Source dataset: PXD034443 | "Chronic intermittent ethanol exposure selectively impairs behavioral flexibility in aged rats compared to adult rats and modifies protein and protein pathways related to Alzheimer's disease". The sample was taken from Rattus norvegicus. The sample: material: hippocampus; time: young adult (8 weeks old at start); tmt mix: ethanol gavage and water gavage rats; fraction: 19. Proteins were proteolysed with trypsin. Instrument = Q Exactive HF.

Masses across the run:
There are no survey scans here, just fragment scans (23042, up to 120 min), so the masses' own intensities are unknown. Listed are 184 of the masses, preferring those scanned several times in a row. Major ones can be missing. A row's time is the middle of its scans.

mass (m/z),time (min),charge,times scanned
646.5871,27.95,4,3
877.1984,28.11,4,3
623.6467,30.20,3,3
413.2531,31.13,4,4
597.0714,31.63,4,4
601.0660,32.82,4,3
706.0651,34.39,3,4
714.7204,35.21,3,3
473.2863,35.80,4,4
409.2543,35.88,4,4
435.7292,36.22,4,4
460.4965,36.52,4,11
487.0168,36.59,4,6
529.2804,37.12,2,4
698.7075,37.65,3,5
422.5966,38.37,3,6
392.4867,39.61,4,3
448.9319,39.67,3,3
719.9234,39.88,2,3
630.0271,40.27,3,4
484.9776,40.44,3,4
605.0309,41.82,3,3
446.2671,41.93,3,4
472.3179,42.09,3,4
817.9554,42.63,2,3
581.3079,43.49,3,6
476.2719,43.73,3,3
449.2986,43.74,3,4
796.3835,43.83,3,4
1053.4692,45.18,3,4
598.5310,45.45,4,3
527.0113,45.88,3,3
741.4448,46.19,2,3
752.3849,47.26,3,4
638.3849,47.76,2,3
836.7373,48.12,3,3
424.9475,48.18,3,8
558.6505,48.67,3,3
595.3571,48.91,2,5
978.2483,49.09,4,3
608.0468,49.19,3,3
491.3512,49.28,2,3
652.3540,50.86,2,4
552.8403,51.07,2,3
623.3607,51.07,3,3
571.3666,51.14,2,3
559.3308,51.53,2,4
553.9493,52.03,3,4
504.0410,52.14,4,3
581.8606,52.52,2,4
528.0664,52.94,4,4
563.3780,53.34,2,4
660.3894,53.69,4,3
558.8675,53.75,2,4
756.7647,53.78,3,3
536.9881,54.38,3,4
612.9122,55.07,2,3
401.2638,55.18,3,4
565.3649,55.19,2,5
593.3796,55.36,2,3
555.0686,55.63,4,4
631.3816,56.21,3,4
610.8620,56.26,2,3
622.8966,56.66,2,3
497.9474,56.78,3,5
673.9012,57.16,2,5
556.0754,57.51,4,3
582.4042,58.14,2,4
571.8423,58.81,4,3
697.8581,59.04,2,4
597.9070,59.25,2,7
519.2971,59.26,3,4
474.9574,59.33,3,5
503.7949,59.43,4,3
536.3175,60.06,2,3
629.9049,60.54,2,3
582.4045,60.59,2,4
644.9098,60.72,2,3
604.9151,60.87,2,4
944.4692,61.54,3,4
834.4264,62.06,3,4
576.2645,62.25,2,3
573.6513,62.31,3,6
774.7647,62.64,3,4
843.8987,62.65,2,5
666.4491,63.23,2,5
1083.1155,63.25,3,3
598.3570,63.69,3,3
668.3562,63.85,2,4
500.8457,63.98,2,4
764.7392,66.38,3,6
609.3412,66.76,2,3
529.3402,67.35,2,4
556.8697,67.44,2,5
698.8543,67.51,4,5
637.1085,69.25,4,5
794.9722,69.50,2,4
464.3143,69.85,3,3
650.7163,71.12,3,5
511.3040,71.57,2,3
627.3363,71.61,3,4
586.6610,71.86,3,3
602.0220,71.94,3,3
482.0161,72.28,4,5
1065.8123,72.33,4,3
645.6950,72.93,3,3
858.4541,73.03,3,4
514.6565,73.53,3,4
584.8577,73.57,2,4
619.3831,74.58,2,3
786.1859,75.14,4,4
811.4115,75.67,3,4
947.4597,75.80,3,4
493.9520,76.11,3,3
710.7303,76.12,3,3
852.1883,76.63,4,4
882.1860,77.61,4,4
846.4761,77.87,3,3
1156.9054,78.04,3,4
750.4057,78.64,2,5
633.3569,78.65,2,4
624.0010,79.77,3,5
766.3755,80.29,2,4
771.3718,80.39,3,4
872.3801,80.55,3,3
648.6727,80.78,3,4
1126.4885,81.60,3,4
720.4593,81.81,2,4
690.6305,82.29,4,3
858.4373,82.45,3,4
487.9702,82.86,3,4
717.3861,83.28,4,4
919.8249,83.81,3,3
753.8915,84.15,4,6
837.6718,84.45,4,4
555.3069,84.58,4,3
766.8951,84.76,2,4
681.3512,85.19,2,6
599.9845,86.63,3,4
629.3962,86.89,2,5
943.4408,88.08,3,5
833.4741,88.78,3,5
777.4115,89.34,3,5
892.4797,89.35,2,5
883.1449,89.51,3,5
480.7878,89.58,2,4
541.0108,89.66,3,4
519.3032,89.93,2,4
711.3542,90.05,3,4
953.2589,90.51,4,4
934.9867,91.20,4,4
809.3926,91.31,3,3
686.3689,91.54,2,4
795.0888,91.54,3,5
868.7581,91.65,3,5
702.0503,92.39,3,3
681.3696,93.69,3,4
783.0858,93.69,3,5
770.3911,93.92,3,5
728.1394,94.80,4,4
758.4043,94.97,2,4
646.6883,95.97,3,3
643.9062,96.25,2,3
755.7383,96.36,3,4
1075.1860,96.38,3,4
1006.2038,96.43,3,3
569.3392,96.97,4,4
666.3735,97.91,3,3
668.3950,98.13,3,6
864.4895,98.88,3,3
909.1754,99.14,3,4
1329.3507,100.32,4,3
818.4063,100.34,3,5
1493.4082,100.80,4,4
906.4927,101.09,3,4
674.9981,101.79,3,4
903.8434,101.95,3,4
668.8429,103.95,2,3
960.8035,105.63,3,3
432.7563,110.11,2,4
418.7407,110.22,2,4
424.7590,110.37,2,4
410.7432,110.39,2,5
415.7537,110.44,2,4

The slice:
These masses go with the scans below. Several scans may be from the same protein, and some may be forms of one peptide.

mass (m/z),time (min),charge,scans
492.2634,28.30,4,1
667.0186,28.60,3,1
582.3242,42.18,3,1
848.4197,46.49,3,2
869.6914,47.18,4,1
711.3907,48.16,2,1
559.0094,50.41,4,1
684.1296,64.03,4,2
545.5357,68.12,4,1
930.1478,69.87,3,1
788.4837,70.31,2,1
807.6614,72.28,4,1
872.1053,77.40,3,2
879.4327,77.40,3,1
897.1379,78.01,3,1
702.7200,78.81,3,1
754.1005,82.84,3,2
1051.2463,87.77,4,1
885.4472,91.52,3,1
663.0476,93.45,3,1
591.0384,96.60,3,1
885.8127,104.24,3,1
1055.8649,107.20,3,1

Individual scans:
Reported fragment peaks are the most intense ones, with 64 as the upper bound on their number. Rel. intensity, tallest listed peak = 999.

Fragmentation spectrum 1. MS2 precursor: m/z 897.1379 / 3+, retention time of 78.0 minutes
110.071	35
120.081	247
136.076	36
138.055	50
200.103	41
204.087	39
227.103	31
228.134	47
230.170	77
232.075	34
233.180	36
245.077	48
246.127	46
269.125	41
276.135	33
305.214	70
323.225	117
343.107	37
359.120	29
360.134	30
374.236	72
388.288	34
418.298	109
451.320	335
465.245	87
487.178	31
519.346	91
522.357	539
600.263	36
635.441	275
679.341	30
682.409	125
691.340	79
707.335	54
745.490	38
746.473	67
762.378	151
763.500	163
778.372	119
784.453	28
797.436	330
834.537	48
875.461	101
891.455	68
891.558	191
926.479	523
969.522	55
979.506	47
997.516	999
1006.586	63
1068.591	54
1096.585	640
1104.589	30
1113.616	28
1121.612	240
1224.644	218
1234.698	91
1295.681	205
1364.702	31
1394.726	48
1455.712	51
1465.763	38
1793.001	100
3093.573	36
Candidate: (tmtpro)-LTYDEAVQAC(cam)LN(deam)DGAQIAK(tmtpro)
Conf.: 0.99
Alternatives: none close
Source protein: Hyaluronan and proteoglycan link protein 1 (Hapln1, P03994)
Matched peaks: 136.076 (immonium Y); 200.103 (QA internal); 228.134 (VQ internal); 232.075 (AC(cam) internal); 245.077 (DE internal); 305.214 (intact tag); 359.120 (N(deam)DGA internal); 360.134 (QAC(cam) internal); 418.298 (b1); 451.320 (y1); 519.346 (b2); 522.357 (y2); 635.441 (y3); 682.409 (b3); 745.490 (y4-18); 746.473 (y4-17); 763.500 (y4); 797.436 (b4); 834.537 (y5); 891.455 (parent-17^3+); 891.558 (y6); 926.479 (b5); 969.522 (a6); 979.506 (b6-18); 997.516 (b6); 1006.586 (y7); 1068.591 (a7); 1096.585 (b7); 1104.589 (y8-17); 1121.612 (y8); 1224.644 (b8); 1234.698 (y9); 1295.681 (b9); 1394.726 (y10); 1455.712 (b10); 1465.763 (y11)

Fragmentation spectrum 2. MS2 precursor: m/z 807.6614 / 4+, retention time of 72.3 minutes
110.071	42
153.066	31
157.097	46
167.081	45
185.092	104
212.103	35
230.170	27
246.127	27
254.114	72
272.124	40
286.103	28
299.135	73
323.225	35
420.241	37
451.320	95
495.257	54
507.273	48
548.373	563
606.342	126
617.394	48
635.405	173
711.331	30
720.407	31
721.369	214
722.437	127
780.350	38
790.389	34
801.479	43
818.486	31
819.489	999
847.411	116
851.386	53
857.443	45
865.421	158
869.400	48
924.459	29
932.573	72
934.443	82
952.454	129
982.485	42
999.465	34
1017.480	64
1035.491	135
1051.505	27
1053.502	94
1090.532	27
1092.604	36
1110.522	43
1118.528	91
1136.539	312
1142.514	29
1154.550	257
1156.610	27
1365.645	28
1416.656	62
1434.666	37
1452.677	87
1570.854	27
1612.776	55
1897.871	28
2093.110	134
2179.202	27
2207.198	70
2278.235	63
Candidate: (tmtpro)-DSVDSGSTTPNSPVSESALC(cam)IPSSPK(tmtpro)
Conf.: 0.99
Alternatives: none close
Source protein: Metabotropic glutamate receptor 5 (Grm5, P31424)
Matched peaks: 157.097 (SP-28 internal); 167.081 (SP-18 internal); 185.092 (SP internal); 212.103 (PN internal); 254.114 (PSS-18 internal); 272.124 (PSS internal); 299.135 (PNS internal); 420.241 (b1); 451.320 (y1); 495.257 (PNSPV internal); 507.273 (b2); 548.373 (y2); 606.342 (b3); 617.394 (y3-18); 635.405 (y3); 721.369 (b4); 722.437 (y4); 790.389 (b5-18); 801.479 (y5-18); 819.489 (y5); 847.411 (b6-18); 865.421 (b6); 924.459 (a7); 932.573 (y6); 934.443 (b7-18); 952.454 (b7); 1035.491 (b8-18); 1053.502 (b8); 1092.604 (y7); 1136.539 (b9-18); 1154.550 (b9); 1365.645 (b11); 1434.666 (b12-18); 1452.677 (b12)

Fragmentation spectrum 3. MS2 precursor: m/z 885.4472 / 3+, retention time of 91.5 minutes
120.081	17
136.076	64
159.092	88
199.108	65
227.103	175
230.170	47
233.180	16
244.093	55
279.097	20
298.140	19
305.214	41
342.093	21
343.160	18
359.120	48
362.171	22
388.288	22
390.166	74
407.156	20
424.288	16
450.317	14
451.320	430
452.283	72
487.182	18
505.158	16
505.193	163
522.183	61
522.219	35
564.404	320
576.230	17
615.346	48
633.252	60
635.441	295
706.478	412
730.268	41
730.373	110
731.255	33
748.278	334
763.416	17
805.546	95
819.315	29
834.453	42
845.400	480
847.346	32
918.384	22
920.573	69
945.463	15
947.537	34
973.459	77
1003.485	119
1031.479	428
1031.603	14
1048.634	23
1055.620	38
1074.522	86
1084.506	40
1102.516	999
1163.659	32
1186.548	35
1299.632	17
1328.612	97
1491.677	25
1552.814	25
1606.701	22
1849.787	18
Candidate: (tmtpro)-FYDDWAPEYDQDVAALK(tmtpro)
Conf.: 0.99
Alternatives: none close
Source protein: RCG21708, isoform CRA_a (Mettl27, A6J0G7)
Matched peaks: 120.081 (immonium F); 136.076 (immonium Y); 159.092 (immonium W); 199.108 (PE-28 internal); 227.103 (PE internal); 244.093 (DQ internal); 279.097 (YD internal); 298.140 (APE internal); 305.214 (intact tag); 343.160 (QDV internal); 359.120 (DQD internal); 390.166 (PEY internal); 407.156 (YDQ internal); 424.288 (a1); 451.320 (y1); 452.283 (b1); 505.193 (PEYD internal); 522.183 (YDQD internal); 564.404 (y2); 615.346 (b2); 633.252 (PEYDQ internal); 635.441 (y3); 706.478 (y4); 730.373 (b3); 748.278 (PEYDQD internal); 805.546 (y5); 845.400 (b4); 920.573 (y6); 1003.485 (a5); 1031.479 (b5); 1031.603 (y7-17); 1048.634 (y7); 1074.522 (a6); 1084.506 (b6-18); 1102.516 (b6); 1163.659 (y8); 1328.612 (b8); 1491.677 (b9); 1552.814 (y11); 1606.701 (b10); 1849.787 (b12)

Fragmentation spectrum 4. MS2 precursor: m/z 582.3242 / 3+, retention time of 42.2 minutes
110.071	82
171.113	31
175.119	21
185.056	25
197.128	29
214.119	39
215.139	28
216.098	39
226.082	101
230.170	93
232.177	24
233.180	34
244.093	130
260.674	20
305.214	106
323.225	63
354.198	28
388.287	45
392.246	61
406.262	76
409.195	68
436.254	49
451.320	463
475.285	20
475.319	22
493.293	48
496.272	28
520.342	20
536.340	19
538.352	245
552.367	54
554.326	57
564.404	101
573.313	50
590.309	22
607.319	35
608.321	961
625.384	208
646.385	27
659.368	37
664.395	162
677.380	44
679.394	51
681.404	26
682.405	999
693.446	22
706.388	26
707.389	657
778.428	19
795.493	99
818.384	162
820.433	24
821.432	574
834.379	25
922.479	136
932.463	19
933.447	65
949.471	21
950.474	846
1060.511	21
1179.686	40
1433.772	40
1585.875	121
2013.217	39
Candidate: (tmtpro)-TSDVNEIGSSK(tmtpro)
Conf.: 0.99
Alternatives: none close
Source protein: Aftiphilin (Aftph, A0A8I5ZX25)
Matched peaks: 171.113 (IG internal); 214.119 (VN internal); 216.098 (NE-28 internal); 226.082 (NE-18 internal); 244.093 (NE internal); 260.674 (y2-18^2+); 305.214 (intact tag); 406.262 (b1); 451.320 (y1); 475.285 (b2-18); 493.293 (b2); 520.342 (y2-18); 538.352 (y2); 590.309 (b3-18); 608.321 (b3); 625.384 (y3); 664.395 (y4-18); 679.394 (a4); 682.405 (y4); 707.389 (b4); 795.493 (y5); 821.432 (b5); 922.479 (a6); 932.463 (b6-18); 933.447 (b6-17); 950.474 (b6)

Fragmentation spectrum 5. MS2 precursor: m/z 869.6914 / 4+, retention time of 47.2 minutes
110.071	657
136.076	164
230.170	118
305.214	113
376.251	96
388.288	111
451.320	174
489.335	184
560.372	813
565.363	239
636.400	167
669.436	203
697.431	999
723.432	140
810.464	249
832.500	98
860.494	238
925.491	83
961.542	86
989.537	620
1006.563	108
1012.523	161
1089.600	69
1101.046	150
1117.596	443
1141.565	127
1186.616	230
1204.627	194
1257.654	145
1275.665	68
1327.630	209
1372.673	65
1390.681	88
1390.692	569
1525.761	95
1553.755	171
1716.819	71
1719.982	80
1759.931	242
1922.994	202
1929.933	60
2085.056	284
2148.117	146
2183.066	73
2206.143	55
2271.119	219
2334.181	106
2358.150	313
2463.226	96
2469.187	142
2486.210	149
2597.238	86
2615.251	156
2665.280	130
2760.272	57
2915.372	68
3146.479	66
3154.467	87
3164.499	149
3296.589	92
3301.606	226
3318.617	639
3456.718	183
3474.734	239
Candidate: (tmtpro)-AIAHYEQSADYYK(tmtpro)GEESN(deam)SSANK(tmtpro)
Conf.: 0.99
Alternatives: none close
Source protein: Alpha-soluble NSF attachment protein (Napa, P54921)
Matched peaks: 110.071 (immonium H); 136.076 (immonium Y); 305.214 (intact tag); 376.251 (b1); 451.320 (y1); 489.335 (b2); 560.372 (b3); 565.363 (y2); 636.400 (y3); 669.436 (a4); 697.431 (b4); 723.432 (y4); 810.464 (y5); 832.500 (a5); 860.494 (b5); 925.491 (y6); 961.542 (a6); 989.537 (b6); 1012.523 (y7); 1089.600 (a7); 1101.046 (y14^2+); 1117.596 (b7); 1141.565 (y8); 1186.616 (b8-18); 1204.627 (b8); 1257.654 (b9-18); 1275.665 (b9); 1327.630 (y10); 1372.673 (b10-18); 1390.692 (b10); 1525.761 (a11); 1553.755 (b11); 1716.819 (b12); 1759.931 (y11); 1922.994 (y12); 2183.066 (y14-18); 2206.143 (b14); 2469.187 (y17-18)

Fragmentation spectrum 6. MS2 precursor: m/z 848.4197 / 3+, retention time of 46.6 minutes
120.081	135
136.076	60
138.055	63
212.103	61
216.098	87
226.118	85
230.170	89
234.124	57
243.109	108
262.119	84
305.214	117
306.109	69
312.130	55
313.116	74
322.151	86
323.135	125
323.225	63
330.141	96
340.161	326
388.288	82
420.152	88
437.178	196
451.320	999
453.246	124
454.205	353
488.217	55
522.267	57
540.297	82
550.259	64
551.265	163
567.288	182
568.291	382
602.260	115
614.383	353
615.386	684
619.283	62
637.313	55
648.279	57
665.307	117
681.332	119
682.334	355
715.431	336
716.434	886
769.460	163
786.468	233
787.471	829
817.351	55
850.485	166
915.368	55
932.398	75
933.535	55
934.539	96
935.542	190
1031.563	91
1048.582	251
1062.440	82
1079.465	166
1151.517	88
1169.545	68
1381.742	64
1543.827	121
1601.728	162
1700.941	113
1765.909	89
Candidate: NPQNINPSSSQNSQNFATYK(tmtpro)
Conf.: 0.99
Alternatives: none close
Source protein: Glutamate receptor 2 (Gria2, P19491)
Matched peaks: 120.081 (immonium F); 136.076 (immonium Y); 212.103 (b2); 305.214 (intact tag); 312.130 (SQN-18 internal); 322.151 (b3-18); 323.135 (b3-17); 330.141 (SQN internal); 340.161 (b3); 437.178 (b4-17); 451.320 (y1); 453.246 (PQNI internal); 454.205 (b4); 550.259 (b5-17); 567.288 (b5); 614.383 (y2); 681.332 (b6); 715.431 (y3); 786.468 (y4); 933.535 (y5)

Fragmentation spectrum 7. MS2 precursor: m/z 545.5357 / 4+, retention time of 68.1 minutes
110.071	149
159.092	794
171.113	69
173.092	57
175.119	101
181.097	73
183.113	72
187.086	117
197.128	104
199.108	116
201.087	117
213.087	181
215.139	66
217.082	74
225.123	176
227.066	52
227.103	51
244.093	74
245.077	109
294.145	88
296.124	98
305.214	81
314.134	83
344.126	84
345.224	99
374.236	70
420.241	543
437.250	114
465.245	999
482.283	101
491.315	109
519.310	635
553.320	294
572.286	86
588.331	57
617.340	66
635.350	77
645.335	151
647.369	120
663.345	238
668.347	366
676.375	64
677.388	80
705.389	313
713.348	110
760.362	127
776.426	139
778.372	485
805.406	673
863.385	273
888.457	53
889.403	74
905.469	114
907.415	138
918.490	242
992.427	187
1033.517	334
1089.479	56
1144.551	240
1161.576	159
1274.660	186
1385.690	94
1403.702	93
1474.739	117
Candidate: (tmtpro)-DVWAELQDIHDAHGLR
Conf.: 0.99
Alternatives: none close
Source protein: Aftiphilin (Aftph, A0A8I5ZX25)
Matched peaks: 110.071 (immonium H); 159.092 (immonium W); 171.113 (GL internal); 173.092 (AE-28 internal); 175.119 (y1); 201.087 (AE internal); 244.093 (QD internal); 305.214 (intact tag); 345.224 (y3); 420.241 (b1); 482.283 (y4); 491.315 (a2); 519.310 (b2); 553.320 (y5); 572.286 (y10-18^2+); 668.347 (y6); 677.388 (a3); 705.389 (b3); 776.426 (b4); 805.406 (y7); 905.469 (b5); 918.490 (y8); 1033.517 (y9); 1144.551 (y10-17); 1161.576 (y10); 1274.660 (y11); 1385.690 (y12-18); 1403.702 (y12); 1474.739 (y13)

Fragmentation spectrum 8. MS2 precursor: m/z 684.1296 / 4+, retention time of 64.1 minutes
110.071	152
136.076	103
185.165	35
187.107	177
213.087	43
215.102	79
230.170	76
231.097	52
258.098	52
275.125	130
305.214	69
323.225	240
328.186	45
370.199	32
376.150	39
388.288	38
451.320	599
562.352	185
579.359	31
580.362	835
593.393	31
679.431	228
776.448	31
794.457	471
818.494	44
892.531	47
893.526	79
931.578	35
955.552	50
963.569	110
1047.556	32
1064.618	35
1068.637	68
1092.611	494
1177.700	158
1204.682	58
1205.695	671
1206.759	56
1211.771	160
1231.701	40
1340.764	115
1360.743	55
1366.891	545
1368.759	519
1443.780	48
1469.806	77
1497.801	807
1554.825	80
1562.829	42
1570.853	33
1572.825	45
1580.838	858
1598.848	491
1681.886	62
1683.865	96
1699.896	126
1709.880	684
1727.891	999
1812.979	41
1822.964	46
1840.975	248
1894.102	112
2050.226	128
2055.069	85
Candidate: (tmtpro)-HHISIAEIYETELVDVEK(tmtpro)
Conf.: 0.99
Alternatives: none close
Source protein: Alpha-soluble NSF attachment protein (Napa, P54921)
Matched peaks: 110.071 (immonium H); 136.076 (immonium Y); 187.107 (VD-28 internal); 213.087 (ET-18 internal); 215.102 (VD internal); 231.097 (ET internal); 305.214 (intact tag); 328.186 (LVD internal); 451.320 (y1); 562.352 (y2-18); 580.362 (y2); 679.431 (y3); 776.448 (y4-18); 794.457 (y4); 892.531 (b5); 893.526 (y5); 963.569 (b6); 1064.618 (a7); 1092.611 (b7); 1177.700 (a8); 1205.695 (b8); 1340.764 (a9); 1368.759 (b9); 1469.806 (a10); 1497.801 (b10); 1570.853 (a11); 1580.838 (b11-18); 1598.848 (b11); 1699.896 (a12); 1709.880 (b12-18); 1727.891 (b12); 1812.979 (a13); 1822.964 (b13-18); 1840.975 (b13); 2055.069 (b15)

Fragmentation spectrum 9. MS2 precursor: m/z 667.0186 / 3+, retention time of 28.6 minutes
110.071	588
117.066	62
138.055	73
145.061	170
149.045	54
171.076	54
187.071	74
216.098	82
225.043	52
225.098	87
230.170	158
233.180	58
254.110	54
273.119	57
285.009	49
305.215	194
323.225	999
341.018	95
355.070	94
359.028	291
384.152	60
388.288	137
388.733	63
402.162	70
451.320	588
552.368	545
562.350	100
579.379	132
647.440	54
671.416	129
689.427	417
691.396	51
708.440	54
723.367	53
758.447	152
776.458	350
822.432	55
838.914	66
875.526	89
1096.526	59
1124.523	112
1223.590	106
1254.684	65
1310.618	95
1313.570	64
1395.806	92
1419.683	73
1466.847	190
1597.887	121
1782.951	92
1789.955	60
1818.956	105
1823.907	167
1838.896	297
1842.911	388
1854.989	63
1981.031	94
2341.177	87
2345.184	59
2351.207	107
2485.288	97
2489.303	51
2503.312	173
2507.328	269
Candidate: (tmtpro)-SGAGEMASEVSHTK(tmtpro)
Conf.: 0.90
Alternatives: none close
Source protein: Similar to CG31653-PA, isoform CRA_a (Bltp3b, A6IFS5)
Matched peaks: 110.071 (immonium H); 305.215 (intact tag); 388.733 (y4^2+); 451.320 (y1); 552.368 (y2); 671.416 (y3-18); 689.427 (y3); 758.447 (y4-18); 776.458 (y4); 875.526 (y5); 1096.526 (a9); 1124.523 (b9); 1223.590 (b10); 1310.618 (b11)

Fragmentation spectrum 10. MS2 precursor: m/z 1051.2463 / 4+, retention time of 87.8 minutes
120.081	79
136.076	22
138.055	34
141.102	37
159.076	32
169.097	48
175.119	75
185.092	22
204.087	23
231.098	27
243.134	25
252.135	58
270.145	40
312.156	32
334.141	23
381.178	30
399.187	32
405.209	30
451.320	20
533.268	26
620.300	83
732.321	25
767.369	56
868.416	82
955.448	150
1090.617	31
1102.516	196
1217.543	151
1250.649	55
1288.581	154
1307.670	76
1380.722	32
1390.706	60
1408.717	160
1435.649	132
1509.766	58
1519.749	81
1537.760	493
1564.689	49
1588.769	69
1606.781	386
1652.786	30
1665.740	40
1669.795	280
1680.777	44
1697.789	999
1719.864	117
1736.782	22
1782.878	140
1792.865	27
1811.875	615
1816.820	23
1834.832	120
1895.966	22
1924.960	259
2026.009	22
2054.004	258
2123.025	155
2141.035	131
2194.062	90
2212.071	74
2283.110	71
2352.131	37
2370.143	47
Candidate: (tmtpro)-GSRPLSTSC(cam)GTEC(cam)ILESAASPATEFADFSTFSQTER
Conf.: 0.99
Alternatives: none close
Source protein: Aftiphilin (Aftph, A0A8I5ZX25)
Matched peaks: 120.081 (immonium F); 141.102 (PA-28 internal); 159.076 (GT internal); 169.097 (PA internal); 175.119 (y1); 185.092 (SP internal); 231.098 (TE internal); 243.134 (LE internal); 252.135 (PAT-18 internal); 270.145 (PAT internal); 334.141 (FAD internal); 399.187 (PATE internal); 405.209 (y3); 533.268 (y4); 620.300 (y5); 767.369 (y6); 868.416 (y7); 955.448 (y8); 1090.617 (b8); 1102.516 (y9); 1217.543 (y10); 1250.649 (b9); 1288.581 (y11); 1307.670 (b10); 1380.722 (a11); 1390.706 (b11-18); 1408.717 (b11); 1435.649 (y12); 1509.766 (a12); 1519.749 (b12-18); 1537.760 (b12); 1564.689 (y13); 1665.740 (y14); 1669.795 (a13); 1680.777 (b13-17); 1697.789 (b13); 1736.782 (y15); 1792.865 (b14-18); 2123.025 (b17-17); 2194.062 (b18-17); 2352.131 (b20-17)

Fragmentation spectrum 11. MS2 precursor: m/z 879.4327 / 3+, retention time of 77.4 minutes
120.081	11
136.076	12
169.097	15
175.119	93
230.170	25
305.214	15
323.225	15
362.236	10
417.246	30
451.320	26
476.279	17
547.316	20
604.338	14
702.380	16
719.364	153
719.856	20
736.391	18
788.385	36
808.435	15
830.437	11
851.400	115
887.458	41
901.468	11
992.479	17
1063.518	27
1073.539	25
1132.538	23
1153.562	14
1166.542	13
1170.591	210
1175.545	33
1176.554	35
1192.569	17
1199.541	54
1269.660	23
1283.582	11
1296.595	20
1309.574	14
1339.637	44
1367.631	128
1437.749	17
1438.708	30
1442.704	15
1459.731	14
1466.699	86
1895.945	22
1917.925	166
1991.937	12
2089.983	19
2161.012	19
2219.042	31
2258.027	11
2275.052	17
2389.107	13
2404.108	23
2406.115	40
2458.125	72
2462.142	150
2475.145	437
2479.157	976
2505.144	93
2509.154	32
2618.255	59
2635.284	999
Candidate: no confident match

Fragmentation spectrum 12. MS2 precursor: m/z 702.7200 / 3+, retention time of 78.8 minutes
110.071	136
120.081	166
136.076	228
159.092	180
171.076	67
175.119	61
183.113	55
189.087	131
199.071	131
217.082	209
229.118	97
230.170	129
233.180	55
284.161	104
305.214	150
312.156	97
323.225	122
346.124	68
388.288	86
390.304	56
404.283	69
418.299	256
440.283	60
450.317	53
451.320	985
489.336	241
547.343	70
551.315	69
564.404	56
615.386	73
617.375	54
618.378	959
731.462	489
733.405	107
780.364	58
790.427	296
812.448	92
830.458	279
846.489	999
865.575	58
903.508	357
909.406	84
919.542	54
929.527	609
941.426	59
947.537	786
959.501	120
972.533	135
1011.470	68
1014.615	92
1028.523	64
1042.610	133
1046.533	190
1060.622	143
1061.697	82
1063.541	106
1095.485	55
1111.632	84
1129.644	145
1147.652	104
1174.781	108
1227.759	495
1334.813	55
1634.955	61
Candidate: not identified

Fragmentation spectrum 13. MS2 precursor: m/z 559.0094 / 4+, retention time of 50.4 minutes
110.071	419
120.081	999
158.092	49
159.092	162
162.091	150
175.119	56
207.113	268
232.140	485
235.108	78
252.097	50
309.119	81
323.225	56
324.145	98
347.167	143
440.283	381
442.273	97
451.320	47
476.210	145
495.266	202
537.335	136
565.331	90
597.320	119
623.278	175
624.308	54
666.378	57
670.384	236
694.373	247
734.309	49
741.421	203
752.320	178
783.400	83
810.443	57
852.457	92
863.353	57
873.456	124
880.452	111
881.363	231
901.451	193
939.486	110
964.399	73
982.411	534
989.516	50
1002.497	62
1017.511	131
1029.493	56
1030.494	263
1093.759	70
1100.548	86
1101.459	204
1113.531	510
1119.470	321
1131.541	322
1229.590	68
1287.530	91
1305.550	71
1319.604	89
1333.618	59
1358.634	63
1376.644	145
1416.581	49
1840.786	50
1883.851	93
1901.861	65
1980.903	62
Candidate: (tmtpro)-FSPYEWHTEEFEDGR
Conf.: 0.99
Alternatives: none close
Source protein: Glutamate receptor 2 (Gria2, P19491)
Matched peaks: 110.071 (immonium H); 120.081 (immonium F); 158.092 (y1-17); 159.092 (immonium W); 175.119 (y1); 232.140 (y2); 324.145 (WH internal); 347.167 (y3); 476.210 (y4); 623.278 (y5); 734.309 (y6-18); 752.320 (y6); 863.353 (y7-18); 881.363 (y7); 964.399 (y8-18); 982.411 (y8); 1101.459 (y9-18); 1119.470 (y9); 1287.530 (y10-18); 1305.550 (y10); 1416.581 (y11-18)

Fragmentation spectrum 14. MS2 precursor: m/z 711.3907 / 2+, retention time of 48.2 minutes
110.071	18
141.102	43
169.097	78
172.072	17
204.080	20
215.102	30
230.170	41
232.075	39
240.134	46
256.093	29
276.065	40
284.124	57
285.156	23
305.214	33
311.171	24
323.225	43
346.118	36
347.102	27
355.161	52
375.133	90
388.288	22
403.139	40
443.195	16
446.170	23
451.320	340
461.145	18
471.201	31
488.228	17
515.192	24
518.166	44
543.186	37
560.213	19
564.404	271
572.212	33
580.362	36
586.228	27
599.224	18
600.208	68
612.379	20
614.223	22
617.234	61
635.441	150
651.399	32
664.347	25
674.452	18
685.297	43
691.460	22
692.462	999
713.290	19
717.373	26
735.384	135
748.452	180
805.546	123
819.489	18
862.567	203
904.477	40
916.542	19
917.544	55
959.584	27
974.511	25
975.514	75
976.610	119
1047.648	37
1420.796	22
Candidate: VDC(cam)ANGIGALK(tmtpro)
Conf.: 0.99
Alternatives: none close
Source protein: Phosphoacetylglucosamine mutase (Pgm3, A6I1U8)
Matched peaks: 172.072 (NG internal); 204.080 (C(cam)A-28 internal); 215.102 (b2); 232.075 (C(cam)A internal); 276.065 (DC(cam) internal); 285.156 (NGI internal); 305.214 (intact tag); 346.118 (C(cam)AN internal); 347.102 (DC(cam)A internal); 375.133 (b3); 403.139 (C(cam)ANG internal); 446.170 (b4); 451.320 (y1); 461.145 (DC(cam)AN internal); 543.186 (b5-17); 560.213 (b5); 564.404 (y2); 599.224 (b6-18); 600.208 (b6-17); 617.234 (b6); 635.441 (y3); 674.452 (y4-18); 692.462 (y4); 713.290 (b7-17); 805.546 (y5); 862.567 (y6); 959.584 (y7-17); 976.610 (y7); 1047.648 (y8)

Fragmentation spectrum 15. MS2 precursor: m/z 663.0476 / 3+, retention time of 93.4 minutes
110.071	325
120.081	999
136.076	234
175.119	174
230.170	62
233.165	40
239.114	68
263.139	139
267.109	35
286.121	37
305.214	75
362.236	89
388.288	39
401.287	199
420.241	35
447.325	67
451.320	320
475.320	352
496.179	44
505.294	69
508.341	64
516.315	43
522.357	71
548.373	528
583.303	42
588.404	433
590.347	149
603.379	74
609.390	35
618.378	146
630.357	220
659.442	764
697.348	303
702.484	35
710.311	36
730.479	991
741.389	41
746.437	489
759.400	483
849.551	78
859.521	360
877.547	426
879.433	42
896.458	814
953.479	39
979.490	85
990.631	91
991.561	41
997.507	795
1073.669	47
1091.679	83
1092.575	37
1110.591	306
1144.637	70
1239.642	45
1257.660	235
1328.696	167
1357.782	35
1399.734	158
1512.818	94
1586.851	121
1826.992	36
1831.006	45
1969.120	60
Candidate: (tmtpro)-GILAAFLTHENDLLR
Conf.: 0.99
Alternatives: none close
Source protein: UDP-glucose glycoprotein glucosyltransferase 2 (ENSRNOG00000063112, A0A8I6AAP2)
Matched peaks: 110.071 (immonium H); 120.081 (immonium F); 175.119 (y1); 239.114 (TH internal); 267.109 (HE internal); 305.214 (intact tag); 362.236 (b1); 401.287 (y3); 447.325 (a2); 475.320 (b2); 496.179 (HEND internal); 516.315 (y4); 588.404 (b3); 630.357 (y5); 659.442 (b4); 702.484 (a5); 730.479 (b5); 741.389 (y6-18); 759.400 (y6); 849.551 (a6); 877.547 (b6); 879.433 (y7-17); 896.458 (y7); 979.490 (y8-18); 990.631 (b7); 997.507 (y8); 1073.669 (b8-18); 1091.679 (b8); 1092.575 (y9-18); 1110.591 (y9); 1239.642 (y10-18); 1257.660 (y10); 1328.696 (y11); 1357.782 (b10); 1399.734 (y12); 1512.818 (y13); 1586.851 (b12)

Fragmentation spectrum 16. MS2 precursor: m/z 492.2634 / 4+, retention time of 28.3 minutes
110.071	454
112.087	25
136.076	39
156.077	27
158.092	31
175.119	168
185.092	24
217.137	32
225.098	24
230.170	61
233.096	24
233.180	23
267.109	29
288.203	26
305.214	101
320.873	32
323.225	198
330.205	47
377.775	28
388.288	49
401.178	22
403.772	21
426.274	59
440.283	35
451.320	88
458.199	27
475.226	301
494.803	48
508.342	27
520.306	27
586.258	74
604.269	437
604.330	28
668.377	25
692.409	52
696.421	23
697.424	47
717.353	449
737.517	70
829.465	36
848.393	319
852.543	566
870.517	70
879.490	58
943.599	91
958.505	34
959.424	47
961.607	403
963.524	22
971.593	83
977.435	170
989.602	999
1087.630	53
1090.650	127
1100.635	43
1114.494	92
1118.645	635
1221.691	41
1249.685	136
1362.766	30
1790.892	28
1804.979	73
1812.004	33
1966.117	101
Candidate: (tmtpro)-K(tmtpro)N(deam)HEMLEGNER
Conf.: 0.99
Alternatives: none close
Source protein: Glutamate receptor 2 (Gria2, P19491)
Matched peaks: 110.071 (immonium H); 112.087 (immonium R-17); 158.092 (y1-17); 175.119 (y1); 267.109 (HE internal); 305.214 (intact tag); 401.178 (y3-17); 458.199 (y4-17); 475.226 (y4); 586.258 (y5-18); 604.269 (y5); 717.353 (y6); 737.517 (b1); 848.393 (y7); 852.543 (b2); 959.424 (y8-18); 961.607 (a3); 971.593 (b3-18); 977.435 (y8); 989.602 (b3); 1090.650 (a4); 1100.635 (b4-18); 1114.494 (y9); 1118.645 (b4); 1221.691 (a5); 1249.685 (b5); 1362.766 (b6)

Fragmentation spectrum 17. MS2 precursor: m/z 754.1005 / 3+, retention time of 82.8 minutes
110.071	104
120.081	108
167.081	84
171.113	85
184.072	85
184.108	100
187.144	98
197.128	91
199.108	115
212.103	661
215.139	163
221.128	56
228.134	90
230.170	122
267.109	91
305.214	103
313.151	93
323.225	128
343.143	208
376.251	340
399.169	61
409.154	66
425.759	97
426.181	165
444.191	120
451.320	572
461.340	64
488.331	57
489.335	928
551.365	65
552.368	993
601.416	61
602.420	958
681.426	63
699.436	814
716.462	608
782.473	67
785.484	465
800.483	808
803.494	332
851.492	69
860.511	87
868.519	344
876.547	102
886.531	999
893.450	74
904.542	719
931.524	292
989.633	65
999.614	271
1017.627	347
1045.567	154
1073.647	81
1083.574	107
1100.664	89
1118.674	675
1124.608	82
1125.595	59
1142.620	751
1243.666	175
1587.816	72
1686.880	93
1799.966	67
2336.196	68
Candidate: (tmtpro)-AIINSTITPNMTFTK(tmtpro)
Conf.: 0.99
Alternatives: none close
Source protein: Homer protein homolog 1 (Homer1, Q9Z214)
Matched peaks: 120.081 (immonium F); 171.113 (TP-28 internal); 184.108 (PN-28 internal); 187.144 (TI-28 internal); 197.128 (TI-18 internal); 199.108 (TP internal); 212.103 (PN internal); 215.139 (TI internal); 228.134 (IN internal); 305.214 (intact tag); 313.151 (TPN internal); 343.143 (PNM internal); 376.251 (b1); 444.191 (TPNM internal); 451.320 (y1); 461.340 (a2); 489.335 (b2); 552.368 (y2); 602.420 (b3); 681.426 (y3-18); 699.436 (y3); 716.462 (b4); 782.473 (y4-18); 785.484 (b5-18); 800.483 (y4); 803.494 (b5); 876.547 (a6); 886.531 (b6-18); 904.542 (b6); 931.524 (y5); 989.633 (a7); 999.614 (b7-18); 1017.627 (b7); 1045.567 (y6); 1100.664 (b8-18); 1118.674 (b8); 1124.608 (y7-18); 1125.595 (y7-17); 1142.620 (y7); 1243.666 (y8)

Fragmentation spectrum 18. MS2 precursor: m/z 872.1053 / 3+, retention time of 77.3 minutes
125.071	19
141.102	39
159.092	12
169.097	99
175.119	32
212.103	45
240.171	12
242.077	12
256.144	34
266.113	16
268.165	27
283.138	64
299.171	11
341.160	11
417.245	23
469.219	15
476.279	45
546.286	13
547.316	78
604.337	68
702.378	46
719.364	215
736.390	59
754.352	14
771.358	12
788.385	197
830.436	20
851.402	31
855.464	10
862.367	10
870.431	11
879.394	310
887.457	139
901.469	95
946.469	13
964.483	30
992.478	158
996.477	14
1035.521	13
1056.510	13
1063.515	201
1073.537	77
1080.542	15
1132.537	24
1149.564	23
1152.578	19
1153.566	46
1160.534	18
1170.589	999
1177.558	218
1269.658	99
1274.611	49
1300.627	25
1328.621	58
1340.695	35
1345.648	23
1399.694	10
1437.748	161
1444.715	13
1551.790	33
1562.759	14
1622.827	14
Candidate: (tmtpro)-GNAGDC(cam)LANPAVPWGQGVEIER
Conf.: 0.99
Alternatives: none close
Source protein: Glutamate receptor 2 (Gria2, P19491)
Matched peaks: 141.102 (PA-28 internal); 159.092 (immonium W); 169.097 (PA internal); 175.119 (y1); 212.103 (NP internal); 268.165 (PAV internal); 283.138 (ANP internal); 299.171 (LAN internal); 341.160 (PWG internal); 417.245 (y3); 469.219 (PWGQ internal); 476.279 (b2); 546.286 (y4); 547.316 (b3); 604.337 (b4); 702.378 (y6); 719.364 (b5); 830.436 (y7); 851.402 (a6); 862.367 (b6-17); 870.431 (y8-17); 879.394 (b6); 887.457 (y8); 964.483 (a7); 992.478 (b7); 1035.521 (a8); 1056.510 (y9-17); 1063.515 (b8); 1073.537 (y9); 1149.564 (a9); 1152.578 (y10-18); 1153.566 (y10-17); 1160.534 (b9-17); 1170.589 (y10); 1177.558 (b9); 1269.658 (y11); 1274.611 (b10); 1328.621 (b11-17); 1340.695 (y12); 1345.648 (b11); 1437.748 (y13); 1444.715 (b12); 1551.790 (y14); 1622.827 (y15)

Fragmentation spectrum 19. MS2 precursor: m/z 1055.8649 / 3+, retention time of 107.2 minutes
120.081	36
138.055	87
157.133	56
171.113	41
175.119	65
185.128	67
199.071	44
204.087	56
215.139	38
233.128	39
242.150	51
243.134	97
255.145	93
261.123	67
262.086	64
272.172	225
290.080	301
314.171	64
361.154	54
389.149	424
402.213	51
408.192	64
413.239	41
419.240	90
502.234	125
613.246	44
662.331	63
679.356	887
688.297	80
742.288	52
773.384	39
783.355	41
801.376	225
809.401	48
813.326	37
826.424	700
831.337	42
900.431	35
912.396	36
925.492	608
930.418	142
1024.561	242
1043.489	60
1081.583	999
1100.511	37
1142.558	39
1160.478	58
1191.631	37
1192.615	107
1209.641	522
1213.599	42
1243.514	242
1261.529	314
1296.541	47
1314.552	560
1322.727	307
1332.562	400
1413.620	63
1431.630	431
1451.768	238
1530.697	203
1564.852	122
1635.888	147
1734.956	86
Candidate: C(cam)EVIEGLEDDTAVVALELQGVVFPYFPR
Conf.: 0.99
Alternatives: none close
Source protein: Hyaluronan and proteoglycan link protein 1 (Hapln1, P03994)
Matched peaks: 120.081 (immonium F); 157.133 (AL-28 internal); 171.113 (GL internal); 175.119 (y1); 185.128 (AL internal); 215.139 (IE-28 internal); 233.128 (PY-28 internal); 242.150 (LQ internal); 243.134 (IE internal); 255.145 (y2-17); 261.123 (PY internal); 262.086 (a2); 272.172 (y2); 290.080 (b2); 314.171 (ALE internal); 361.154 (a3); 389.149 (b3); 402.213 (y3-17); 408.192 (FPY internal); 413.239 (IEGL internal); 419.240 (y3); 502.234 (b4); 662.331 (y5-17); 679.356 (y5); 688.297 (b6); 773.384 (a7); 801.376 (b7); 809.401 (y6-17); 826.424 (y6); 925.492 (y7); 930.418 (b8); 1024.561 (y8); 1081.583 (y9); 1160.478 (b10); 1192.615 (y10-17); 1209.641 (y10); 1243.514 (b11-18); 1261.529 (b11); 1314.552 (b12-18); 1322.727 (y11); 1332.562 (b12); 1413.620 (b13-18); 1431.630 (b13); 1451.768 (y12); 1530.697 (b14); 1564.852 (y13); 1635.888 (y14); 1734.956 (y15)

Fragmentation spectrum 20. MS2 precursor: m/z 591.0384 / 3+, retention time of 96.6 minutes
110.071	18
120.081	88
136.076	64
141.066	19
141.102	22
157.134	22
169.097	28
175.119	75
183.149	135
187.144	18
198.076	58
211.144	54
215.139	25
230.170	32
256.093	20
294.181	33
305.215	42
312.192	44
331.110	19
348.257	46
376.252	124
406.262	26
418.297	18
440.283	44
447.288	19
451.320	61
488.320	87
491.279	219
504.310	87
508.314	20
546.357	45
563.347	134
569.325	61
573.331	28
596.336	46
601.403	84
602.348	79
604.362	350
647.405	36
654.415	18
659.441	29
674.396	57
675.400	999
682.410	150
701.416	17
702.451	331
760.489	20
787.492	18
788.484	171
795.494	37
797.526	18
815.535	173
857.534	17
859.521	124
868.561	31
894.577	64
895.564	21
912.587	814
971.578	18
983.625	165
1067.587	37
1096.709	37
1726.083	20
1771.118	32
Candidate: (tmtpro)-ADIAIAPLTITLVR
Conf.: 0.99
Alternatives: none close
Source protein: Glutamate receptor 2 (Gria2, P19491)
Matched peaks: 141.102 (AP-28 internal); 169.097 (AP internal); 175.119 (y1); 183.149 (PL-28 internal); 187.144 (LT-28 internal); 211.144 (PL internal); 215.139 (LT internal); 294.181 (PLT-18 internal); 305.215 (intact tag); 312.192 (PLT internal); 348.257 (a1); 376.252 (b1); 488.320 (y4); 491.279 (b2); 601.403 (y5); 604.362 (b3); 647.405 (a4); 675.400 (b4); 702.451 (y6); 760.489 (a5); 788.484 (b5); 797.526 (y7-18); 815.535 (y7); 859.521 (b6); 894.577 (y8-18); 895.564 (y8-17); 912.587 (y8); 983.625 (y9); 1096.709 (y10)

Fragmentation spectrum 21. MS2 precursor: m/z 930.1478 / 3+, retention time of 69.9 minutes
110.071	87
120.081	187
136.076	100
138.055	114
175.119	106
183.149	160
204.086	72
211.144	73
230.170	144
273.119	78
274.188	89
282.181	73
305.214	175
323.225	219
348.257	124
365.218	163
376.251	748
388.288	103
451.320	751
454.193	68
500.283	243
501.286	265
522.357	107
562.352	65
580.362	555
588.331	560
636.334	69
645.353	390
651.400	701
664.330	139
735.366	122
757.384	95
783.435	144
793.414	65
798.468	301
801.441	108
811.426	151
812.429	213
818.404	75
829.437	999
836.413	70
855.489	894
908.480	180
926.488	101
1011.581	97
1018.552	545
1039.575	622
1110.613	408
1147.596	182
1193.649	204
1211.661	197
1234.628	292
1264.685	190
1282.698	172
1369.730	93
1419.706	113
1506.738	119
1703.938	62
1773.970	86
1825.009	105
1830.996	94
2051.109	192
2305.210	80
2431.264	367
Candidate: (tmtpro)-APN(deam)GPSPIATASGQSEYGFAEK(tmtpro)
Conf.: 0.98
Alternatives: none close
Source protein: Similar to CG31653-PA, isoform CRA_a (Bltp3b, A6IFS5)
Matched peaks: 120.081 (immonium F); 136.076 (immonium Y); 183.149 (PI-28 internal); 211.144 (PI internal); 273.119 (SGQ internal); 282.181 (PIA internal); 305.214 (intact tag); 348.257 (a1); 376.251 (b1); 451.320 (y1); 454.193 (PN(deam)GPS internal); 562.352 (y2-18); 580.362 (y2); 588.331 (b3); 645.353 (b4); 651.400 (y3); 798.468 (y4); 801.441 (a6); 811.426 (b6-18); 829.437 (b6); 855.489 (y5); 908.480 (b7-18); 926.488 (b7); 1011.581 (a8); 1018.552 (y6); 1039.575 (b8); 1110.613 (b9); 1147.596 (y7); 1193.649 (b10-18); 1211.661 (b10); 1234.628 (y8); 1264.685 (b11-18); 1282.698 (b11); 1369.730 (b12); 1419.706 (y10); 1506.738 (y11)

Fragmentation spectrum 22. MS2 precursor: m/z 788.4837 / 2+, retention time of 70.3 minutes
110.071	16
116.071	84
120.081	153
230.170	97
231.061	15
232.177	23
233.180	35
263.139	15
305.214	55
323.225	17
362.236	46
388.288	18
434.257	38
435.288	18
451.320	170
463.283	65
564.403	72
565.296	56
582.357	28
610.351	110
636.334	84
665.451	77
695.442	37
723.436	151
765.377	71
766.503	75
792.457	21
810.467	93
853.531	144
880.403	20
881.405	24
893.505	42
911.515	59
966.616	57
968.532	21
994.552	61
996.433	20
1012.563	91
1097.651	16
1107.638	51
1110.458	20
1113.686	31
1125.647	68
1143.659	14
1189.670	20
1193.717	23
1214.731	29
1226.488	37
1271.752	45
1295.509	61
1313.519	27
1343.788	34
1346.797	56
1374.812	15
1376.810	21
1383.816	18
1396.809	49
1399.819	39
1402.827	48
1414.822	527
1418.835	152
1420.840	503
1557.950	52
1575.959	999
Candidate: (tmtpro)-GTFLSTTLK(tmtpro)
Conf.: 0.99
Alternatives: none close
Source protein: Membrane-associated guanylate kinase, WW and PDZ domain-containing protein 2 (Magi2, O88382)
Matched peaks: 120.081 (immonium F); 305.214 (intact tag); 362.236 (b1); 435.288 (a2); 451.320 (y1); 463.283 (b2); 564.403 (y2); 582.357 (a3); 610.351 (b3); 665.451 (y3); 695.442 (a4); 723.436 (b4); 766.503 (y4); 792.457 (b5-18); 810.467 (b5); 853.531 (y5); 893.505 (b6-18); 911.515 (b6); 966.616 (y6); 994.552 (b7-18); 1012.563 (b7); 1097.651 (a8); 1107.638 (b8-18); 1113.686 (y7); 1125.647 (b8); 1214.731 (y8); 1575.959 (parent)
Likely interfering peptide: (tmtpro)-EMAEDDDDSFP, 2+, precursor 787.83. Ions: 116.071 (y1); 263.139 (y2); 565.296 (b2); 636.334 (b3); 765.377 (b4); 880.403 (b5); 1110.458 (b7)

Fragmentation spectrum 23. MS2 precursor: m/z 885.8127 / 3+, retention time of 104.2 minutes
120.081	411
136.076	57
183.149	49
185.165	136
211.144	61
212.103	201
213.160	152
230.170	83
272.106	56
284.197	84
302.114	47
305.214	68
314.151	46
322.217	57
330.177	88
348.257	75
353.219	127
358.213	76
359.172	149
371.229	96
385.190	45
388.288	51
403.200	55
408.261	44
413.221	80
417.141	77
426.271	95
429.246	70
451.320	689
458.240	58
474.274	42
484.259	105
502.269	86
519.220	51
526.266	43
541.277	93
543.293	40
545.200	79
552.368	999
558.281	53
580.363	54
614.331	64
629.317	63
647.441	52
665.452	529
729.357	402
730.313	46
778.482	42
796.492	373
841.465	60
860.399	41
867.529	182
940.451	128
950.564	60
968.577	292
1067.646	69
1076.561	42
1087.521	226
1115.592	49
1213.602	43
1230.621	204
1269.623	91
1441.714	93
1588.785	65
Candidate: LVASMPLFANADPNFVTAMLTK(tmtpro)
Conf.: 0.99
Alternatives: none close
Source protein: Potassium/sodium hyperpolarization-activated cyclic nucleotide-gated channel 2 (Hcn2, Q9JKA9)
Matched peaks: 120.081 (immonium F); 183.149 (PL-28 internal); 185.165 (a2); 211.144 (PL internal); 212.103 (PN internal); 213.160 (b2); 284.197 (b3); 305.214 (intact tag); 353.219 (b4-18); 358.213 (PLF internal); 359.172 (PNF internal); 371.229 (b4); 403.200 (VTAM internal); 429.246 (PLFA internal); 451.320 (y1); 458.240 (PNFV internal); 474.274 (a5); 484.259 (b5-18); 502.269 (b5); 543.293 (PLFAN internal); 552.368 (y2); 614.331 (PLFANA internal); 647.441 (y3-18); 665.452 (y3); 778.482 (y4-18); 796.492 (y4); 841.465 (b8-18); 867.529 (y5); 950.564 (y6-18); 968.577 (y6); 1067.646 (y7); 1115.592 (b11); 1213.602 (b12-17); 1230.621 (b12); 1441.714 (b14); 1588.785 (b15)

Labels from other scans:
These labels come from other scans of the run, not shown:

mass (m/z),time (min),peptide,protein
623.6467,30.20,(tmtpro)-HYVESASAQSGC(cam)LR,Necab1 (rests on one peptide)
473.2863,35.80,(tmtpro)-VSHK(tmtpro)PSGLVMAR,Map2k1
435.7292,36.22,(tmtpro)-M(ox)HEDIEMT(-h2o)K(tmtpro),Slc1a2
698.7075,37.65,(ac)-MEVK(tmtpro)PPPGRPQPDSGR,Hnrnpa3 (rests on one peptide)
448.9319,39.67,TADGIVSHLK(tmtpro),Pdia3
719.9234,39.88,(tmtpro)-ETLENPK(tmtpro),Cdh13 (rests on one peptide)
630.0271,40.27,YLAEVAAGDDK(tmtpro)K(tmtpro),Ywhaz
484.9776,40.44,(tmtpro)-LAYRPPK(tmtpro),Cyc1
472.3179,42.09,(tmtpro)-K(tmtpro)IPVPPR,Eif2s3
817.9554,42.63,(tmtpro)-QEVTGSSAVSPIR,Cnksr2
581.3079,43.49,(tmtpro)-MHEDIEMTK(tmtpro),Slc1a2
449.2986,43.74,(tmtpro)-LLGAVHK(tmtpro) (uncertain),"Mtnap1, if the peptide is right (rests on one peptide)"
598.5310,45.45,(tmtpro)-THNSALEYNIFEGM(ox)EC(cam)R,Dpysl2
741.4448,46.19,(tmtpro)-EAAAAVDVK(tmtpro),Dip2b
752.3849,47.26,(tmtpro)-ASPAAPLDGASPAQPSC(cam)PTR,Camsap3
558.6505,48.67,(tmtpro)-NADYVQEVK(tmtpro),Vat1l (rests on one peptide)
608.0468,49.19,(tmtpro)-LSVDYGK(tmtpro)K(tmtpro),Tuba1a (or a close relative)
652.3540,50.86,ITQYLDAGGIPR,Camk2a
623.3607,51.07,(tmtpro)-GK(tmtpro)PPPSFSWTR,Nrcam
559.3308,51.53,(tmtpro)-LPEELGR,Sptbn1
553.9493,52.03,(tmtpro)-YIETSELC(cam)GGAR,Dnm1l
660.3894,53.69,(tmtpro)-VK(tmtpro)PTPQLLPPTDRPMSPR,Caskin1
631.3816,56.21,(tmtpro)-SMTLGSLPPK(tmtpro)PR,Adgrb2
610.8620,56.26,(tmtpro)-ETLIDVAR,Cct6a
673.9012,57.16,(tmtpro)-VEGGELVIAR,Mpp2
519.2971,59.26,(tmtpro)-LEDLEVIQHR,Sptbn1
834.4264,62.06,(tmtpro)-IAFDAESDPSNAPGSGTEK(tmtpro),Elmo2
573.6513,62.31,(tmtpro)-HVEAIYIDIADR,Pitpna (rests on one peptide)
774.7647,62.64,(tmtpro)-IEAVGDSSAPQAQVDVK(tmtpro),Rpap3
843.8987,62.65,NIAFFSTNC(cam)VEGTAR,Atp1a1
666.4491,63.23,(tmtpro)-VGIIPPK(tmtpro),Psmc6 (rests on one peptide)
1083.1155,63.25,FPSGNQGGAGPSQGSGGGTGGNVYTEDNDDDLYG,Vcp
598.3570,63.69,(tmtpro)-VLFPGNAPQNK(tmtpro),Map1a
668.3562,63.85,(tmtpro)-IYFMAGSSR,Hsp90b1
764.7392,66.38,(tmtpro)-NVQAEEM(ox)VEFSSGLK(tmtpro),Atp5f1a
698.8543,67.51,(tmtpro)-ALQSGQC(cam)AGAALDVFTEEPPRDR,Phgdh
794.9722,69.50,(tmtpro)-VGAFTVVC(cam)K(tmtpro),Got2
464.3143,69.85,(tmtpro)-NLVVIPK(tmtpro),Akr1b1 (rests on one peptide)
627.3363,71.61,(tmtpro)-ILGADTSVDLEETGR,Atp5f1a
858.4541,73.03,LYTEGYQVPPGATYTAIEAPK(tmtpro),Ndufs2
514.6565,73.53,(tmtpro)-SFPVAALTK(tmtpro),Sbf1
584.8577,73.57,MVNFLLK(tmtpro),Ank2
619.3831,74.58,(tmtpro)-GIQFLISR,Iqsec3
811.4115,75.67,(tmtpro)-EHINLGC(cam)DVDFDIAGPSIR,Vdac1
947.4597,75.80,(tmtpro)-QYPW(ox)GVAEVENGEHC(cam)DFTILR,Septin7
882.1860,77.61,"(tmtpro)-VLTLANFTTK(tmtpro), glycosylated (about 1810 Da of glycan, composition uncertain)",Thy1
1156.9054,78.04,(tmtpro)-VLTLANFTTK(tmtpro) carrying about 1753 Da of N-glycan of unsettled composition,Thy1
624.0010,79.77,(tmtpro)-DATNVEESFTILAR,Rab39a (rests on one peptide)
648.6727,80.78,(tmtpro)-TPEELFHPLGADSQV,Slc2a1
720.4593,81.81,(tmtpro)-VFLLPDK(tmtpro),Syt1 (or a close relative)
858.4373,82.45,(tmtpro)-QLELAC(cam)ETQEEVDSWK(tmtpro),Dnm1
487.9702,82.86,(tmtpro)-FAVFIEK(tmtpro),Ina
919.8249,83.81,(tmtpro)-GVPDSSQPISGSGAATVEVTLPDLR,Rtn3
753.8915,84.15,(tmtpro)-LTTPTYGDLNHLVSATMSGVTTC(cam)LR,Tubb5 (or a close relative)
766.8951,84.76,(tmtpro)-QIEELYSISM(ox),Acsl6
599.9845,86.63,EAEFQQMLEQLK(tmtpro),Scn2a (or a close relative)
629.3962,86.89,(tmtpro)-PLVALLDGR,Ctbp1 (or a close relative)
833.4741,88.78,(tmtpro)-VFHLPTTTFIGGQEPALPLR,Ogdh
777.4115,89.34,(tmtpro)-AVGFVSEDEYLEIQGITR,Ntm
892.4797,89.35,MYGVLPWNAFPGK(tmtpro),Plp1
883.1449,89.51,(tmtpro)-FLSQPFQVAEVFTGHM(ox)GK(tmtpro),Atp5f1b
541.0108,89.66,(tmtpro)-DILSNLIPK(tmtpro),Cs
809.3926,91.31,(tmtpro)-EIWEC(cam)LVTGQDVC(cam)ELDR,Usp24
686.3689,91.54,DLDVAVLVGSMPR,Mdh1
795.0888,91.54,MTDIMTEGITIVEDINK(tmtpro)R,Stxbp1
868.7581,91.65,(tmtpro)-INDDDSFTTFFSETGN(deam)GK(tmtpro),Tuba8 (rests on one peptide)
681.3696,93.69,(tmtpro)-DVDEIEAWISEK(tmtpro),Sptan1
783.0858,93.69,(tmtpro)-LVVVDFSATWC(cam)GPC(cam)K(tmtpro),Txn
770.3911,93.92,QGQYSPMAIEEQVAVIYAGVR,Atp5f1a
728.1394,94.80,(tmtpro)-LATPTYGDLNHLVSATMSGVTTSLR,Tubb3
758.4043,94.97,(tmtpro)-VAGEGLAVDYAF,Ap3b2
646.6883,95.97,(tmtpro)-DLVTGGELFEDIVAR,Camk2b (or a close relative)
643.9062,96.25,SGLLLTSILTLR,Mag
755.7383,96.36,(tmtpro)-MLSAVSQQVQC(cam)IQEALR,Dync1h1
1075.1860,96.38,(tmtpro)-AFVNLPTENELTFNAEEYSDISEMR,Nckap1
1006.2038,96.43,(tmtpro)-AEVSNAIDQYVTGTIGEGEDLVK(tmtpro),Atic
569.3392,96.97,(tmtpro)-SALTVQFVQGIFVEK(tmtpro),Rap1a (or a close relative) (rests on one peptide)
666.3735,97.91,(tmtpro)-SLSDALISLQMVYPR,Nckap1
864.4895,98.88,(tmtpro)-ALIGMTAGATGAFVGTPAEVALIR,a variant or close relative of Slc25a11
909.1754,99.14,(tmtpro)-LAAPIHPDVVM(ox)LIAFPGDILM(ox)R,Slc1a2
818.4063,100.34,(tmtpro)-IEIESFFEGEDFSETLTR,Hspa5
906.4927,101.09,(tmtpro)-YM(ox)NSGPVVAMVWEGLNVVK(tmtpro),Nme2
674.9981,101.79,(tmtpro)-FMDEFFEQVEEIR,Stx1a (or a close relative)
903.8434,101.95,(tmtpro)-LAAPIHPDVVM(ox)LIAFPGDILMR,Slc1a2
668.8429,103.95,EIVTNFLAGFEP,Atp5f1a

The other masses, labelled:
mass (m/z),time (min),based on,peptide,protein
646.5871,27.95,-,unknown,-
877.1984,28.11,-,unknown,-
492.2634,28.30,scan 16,(tmtpro)-K(tmtpro)N(deam)HEMLEGNER,Gria2
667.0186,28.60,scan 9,(tmtpro)-SGAGEMASEVSHTK(tmtpro),Bltp3b
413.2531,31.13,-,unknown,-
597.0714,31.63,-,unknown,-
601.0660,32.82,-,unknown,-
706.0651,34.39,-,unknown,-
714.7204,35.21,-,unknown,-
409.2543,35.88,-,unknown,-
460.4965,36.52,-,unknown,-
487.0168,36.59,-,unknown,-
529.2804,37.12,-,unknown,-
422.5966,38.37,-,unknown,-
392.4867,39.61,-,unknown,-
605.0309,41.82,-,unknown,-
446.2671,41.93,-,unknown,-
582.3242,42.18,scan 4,(tmtpro)-TSDVNEIGSSK(tmtpro),Aftph
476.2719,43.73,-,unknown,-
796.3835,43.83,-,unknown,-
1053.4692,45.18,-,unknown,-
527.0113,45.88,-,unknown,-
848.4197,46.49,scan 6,NPQNINPSSSQNSQNFATYK(tmtpro),Gria2
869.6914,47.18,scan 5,(tmtpro)-AIAHYEQSADYYK(tmtpro)GEESN(deam)SSANK(tmtpro),Napa
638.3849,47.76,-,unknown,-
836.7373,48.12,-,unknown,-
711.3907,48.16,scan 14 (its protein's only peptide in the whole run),VDC(cam)ANGIGALK(tmtpro),Pgm3 (rests on one peptide)
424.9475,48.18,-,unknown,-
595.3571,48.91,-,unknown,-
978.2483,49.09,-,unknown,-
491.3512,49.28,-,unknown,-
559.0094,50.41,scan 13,(tmtpro)-FSPYEWHTEEFEDGR,Gria2
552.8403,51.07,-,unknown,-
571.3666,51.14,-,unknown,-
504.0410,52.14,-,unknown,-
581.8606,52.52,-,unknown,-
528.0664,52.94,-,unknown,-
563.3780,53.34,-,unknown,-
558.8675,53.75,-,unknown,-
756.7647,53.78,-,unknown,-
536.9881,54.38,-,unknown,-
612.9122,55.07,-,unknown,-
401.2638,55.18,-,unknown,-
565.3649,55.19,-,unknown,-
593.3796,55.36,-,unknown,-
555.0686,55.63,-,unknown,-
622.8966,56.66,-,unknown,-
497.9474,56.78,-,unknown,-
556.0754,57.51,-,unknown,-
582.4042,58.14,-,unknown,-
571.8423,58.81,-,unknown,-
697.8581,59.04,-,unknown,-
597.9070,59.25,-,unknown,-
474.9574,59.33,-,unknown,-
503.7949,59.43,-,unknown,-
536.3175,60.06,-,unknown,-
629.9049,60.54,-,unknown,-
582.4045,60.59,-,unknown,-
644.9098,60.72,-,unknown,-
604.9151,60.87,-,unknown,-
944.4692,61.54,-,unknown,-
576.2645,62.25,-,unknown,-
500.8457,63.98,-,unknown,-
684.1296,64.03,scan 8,(tmtpro)-HHISIAEIYETELVDVEK(tmtpro),Napa
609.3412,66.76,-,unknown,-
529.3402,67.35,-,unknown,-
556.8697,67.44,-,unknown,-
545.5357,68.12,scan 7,(tmtpro)-DVWAELQDIHDAHGLR,Aftph
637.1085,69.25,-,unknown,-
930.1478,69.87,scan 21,(tmtpro)-APN(deam)GPSPIATASGQSEYGFAEK(tmtpro),Bltp3b
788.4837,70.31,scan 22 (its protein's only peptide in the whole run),(tmtpro)-GTFLSTTLK(tmtpro),Magi2 (rests on one peptide)
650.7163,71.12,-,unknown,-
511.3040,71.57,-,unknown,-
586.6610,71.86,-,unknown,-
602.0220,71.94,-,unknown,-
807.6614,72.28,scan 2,(tmtpro)-DSVDSGSTTPNSPVSESALC(cam)IPSSPK(tmtpro),Grm5
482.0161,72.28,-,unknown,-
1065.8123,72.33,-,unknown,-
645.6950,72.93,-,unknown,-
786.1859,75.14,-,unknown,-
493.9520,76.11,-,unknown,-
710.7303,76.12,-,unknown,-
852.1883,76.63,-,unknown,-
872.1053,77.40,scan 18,(tmtpro)-GNAGDC(cam)LANPAVPWGQGVEIER,Gria2
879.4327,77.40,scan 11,unknown,-
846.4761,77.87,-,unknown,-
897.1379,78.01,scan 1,(tmtpro)-LTYDEAVQAC(cam)LN(deam)DGAQIAK(tmtpro),Hapln1
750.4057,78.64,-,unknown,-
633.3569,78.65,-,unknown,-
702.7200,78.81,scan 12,unknown,-
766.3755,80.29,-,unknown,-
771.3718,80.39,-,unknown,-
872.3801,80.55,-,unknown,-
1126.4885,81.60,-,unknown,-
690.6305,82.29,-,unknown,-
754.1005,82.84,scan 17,(tmtpro)-AIINSTITPNMTFTK(tmtpro),Homer1
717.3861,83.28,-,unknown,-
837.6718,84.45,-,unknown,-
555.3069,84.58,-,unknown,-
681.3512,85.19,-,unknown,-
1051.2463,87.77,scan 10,(tmtpro)-GSRPLSTSC(cam)GTEC(cam)ILESAASPATEFADFSTFSQTER,Aftph
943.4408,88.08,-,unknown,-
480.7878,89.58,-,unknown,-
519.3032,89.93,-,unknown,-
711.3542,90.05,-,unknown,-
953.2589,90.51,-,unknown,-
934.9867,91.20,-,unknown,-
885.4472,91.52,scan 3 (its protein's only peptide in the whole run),(tmtpro)-FYDDWAPEYDQDVAALK(tmtpro),Mettl27 (rests on one peptide)
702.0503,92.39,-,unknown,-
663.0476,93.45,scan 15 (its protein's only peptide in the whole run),(tmtpro)-GILAAFLTHENDLLR,UDP-glucose glycoprotein glucosyltransferase 2 (A0A8I6AAP2) (rests on one peptide)
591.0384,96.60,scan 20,(tmtpro)-ADIAIAPLTITLVR,Gria2
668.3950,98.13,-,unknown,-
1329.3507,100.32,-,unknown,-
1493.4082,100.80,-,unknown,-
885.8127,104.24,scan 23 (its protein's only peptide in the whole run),LVASMPLFANADPNFVTAMLTK(tmtpro),Hcn2 (rests on one peptide)
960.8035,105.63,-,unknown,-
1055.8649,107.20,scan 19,C(cam)EVIEGLEDDTAVVALELQGVVFPYFPR,Hapln1
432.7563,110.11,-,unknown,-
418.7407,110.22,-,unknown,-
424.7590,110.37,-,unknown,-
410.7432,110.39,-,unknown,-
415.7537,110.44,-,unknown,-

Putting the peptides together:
- Scans 1 and 19: 2 peptides of Hyaluronan and proteoglycan link protein 1 (Hapln1, P03994). These scans cover residues 139-166 and 270-288 of its 354 residues.
- Scans 4, 7 and 10: 3 peptides of Aftiphilin (Aftph, A0A8I5ZX25). These scans cover residues 208-243, 375-385 and 697-712 of its 962 residues.
- Scans 5 and 8: 2 peptides of Alpha-soluble NSF attachment protein (Napa, P54921). These scans cover residues 123-163 of its 295 residues.
- Scans 6, 13, 16, 18 and 20: 5 peptides of Glutamate receptor 2 (Gria2, P19491). These scans cover residues 325-346, 431-441, 493-506, 567-581 and 851-870 of its 883 residues.
- Scans 9 and 21: 2 peptides of Similar to CG31653-PA, isoform CRA_a (Bltp3b, A6IFS5). These scans cover residues 99-120 and 986-999 of its 1467 residues.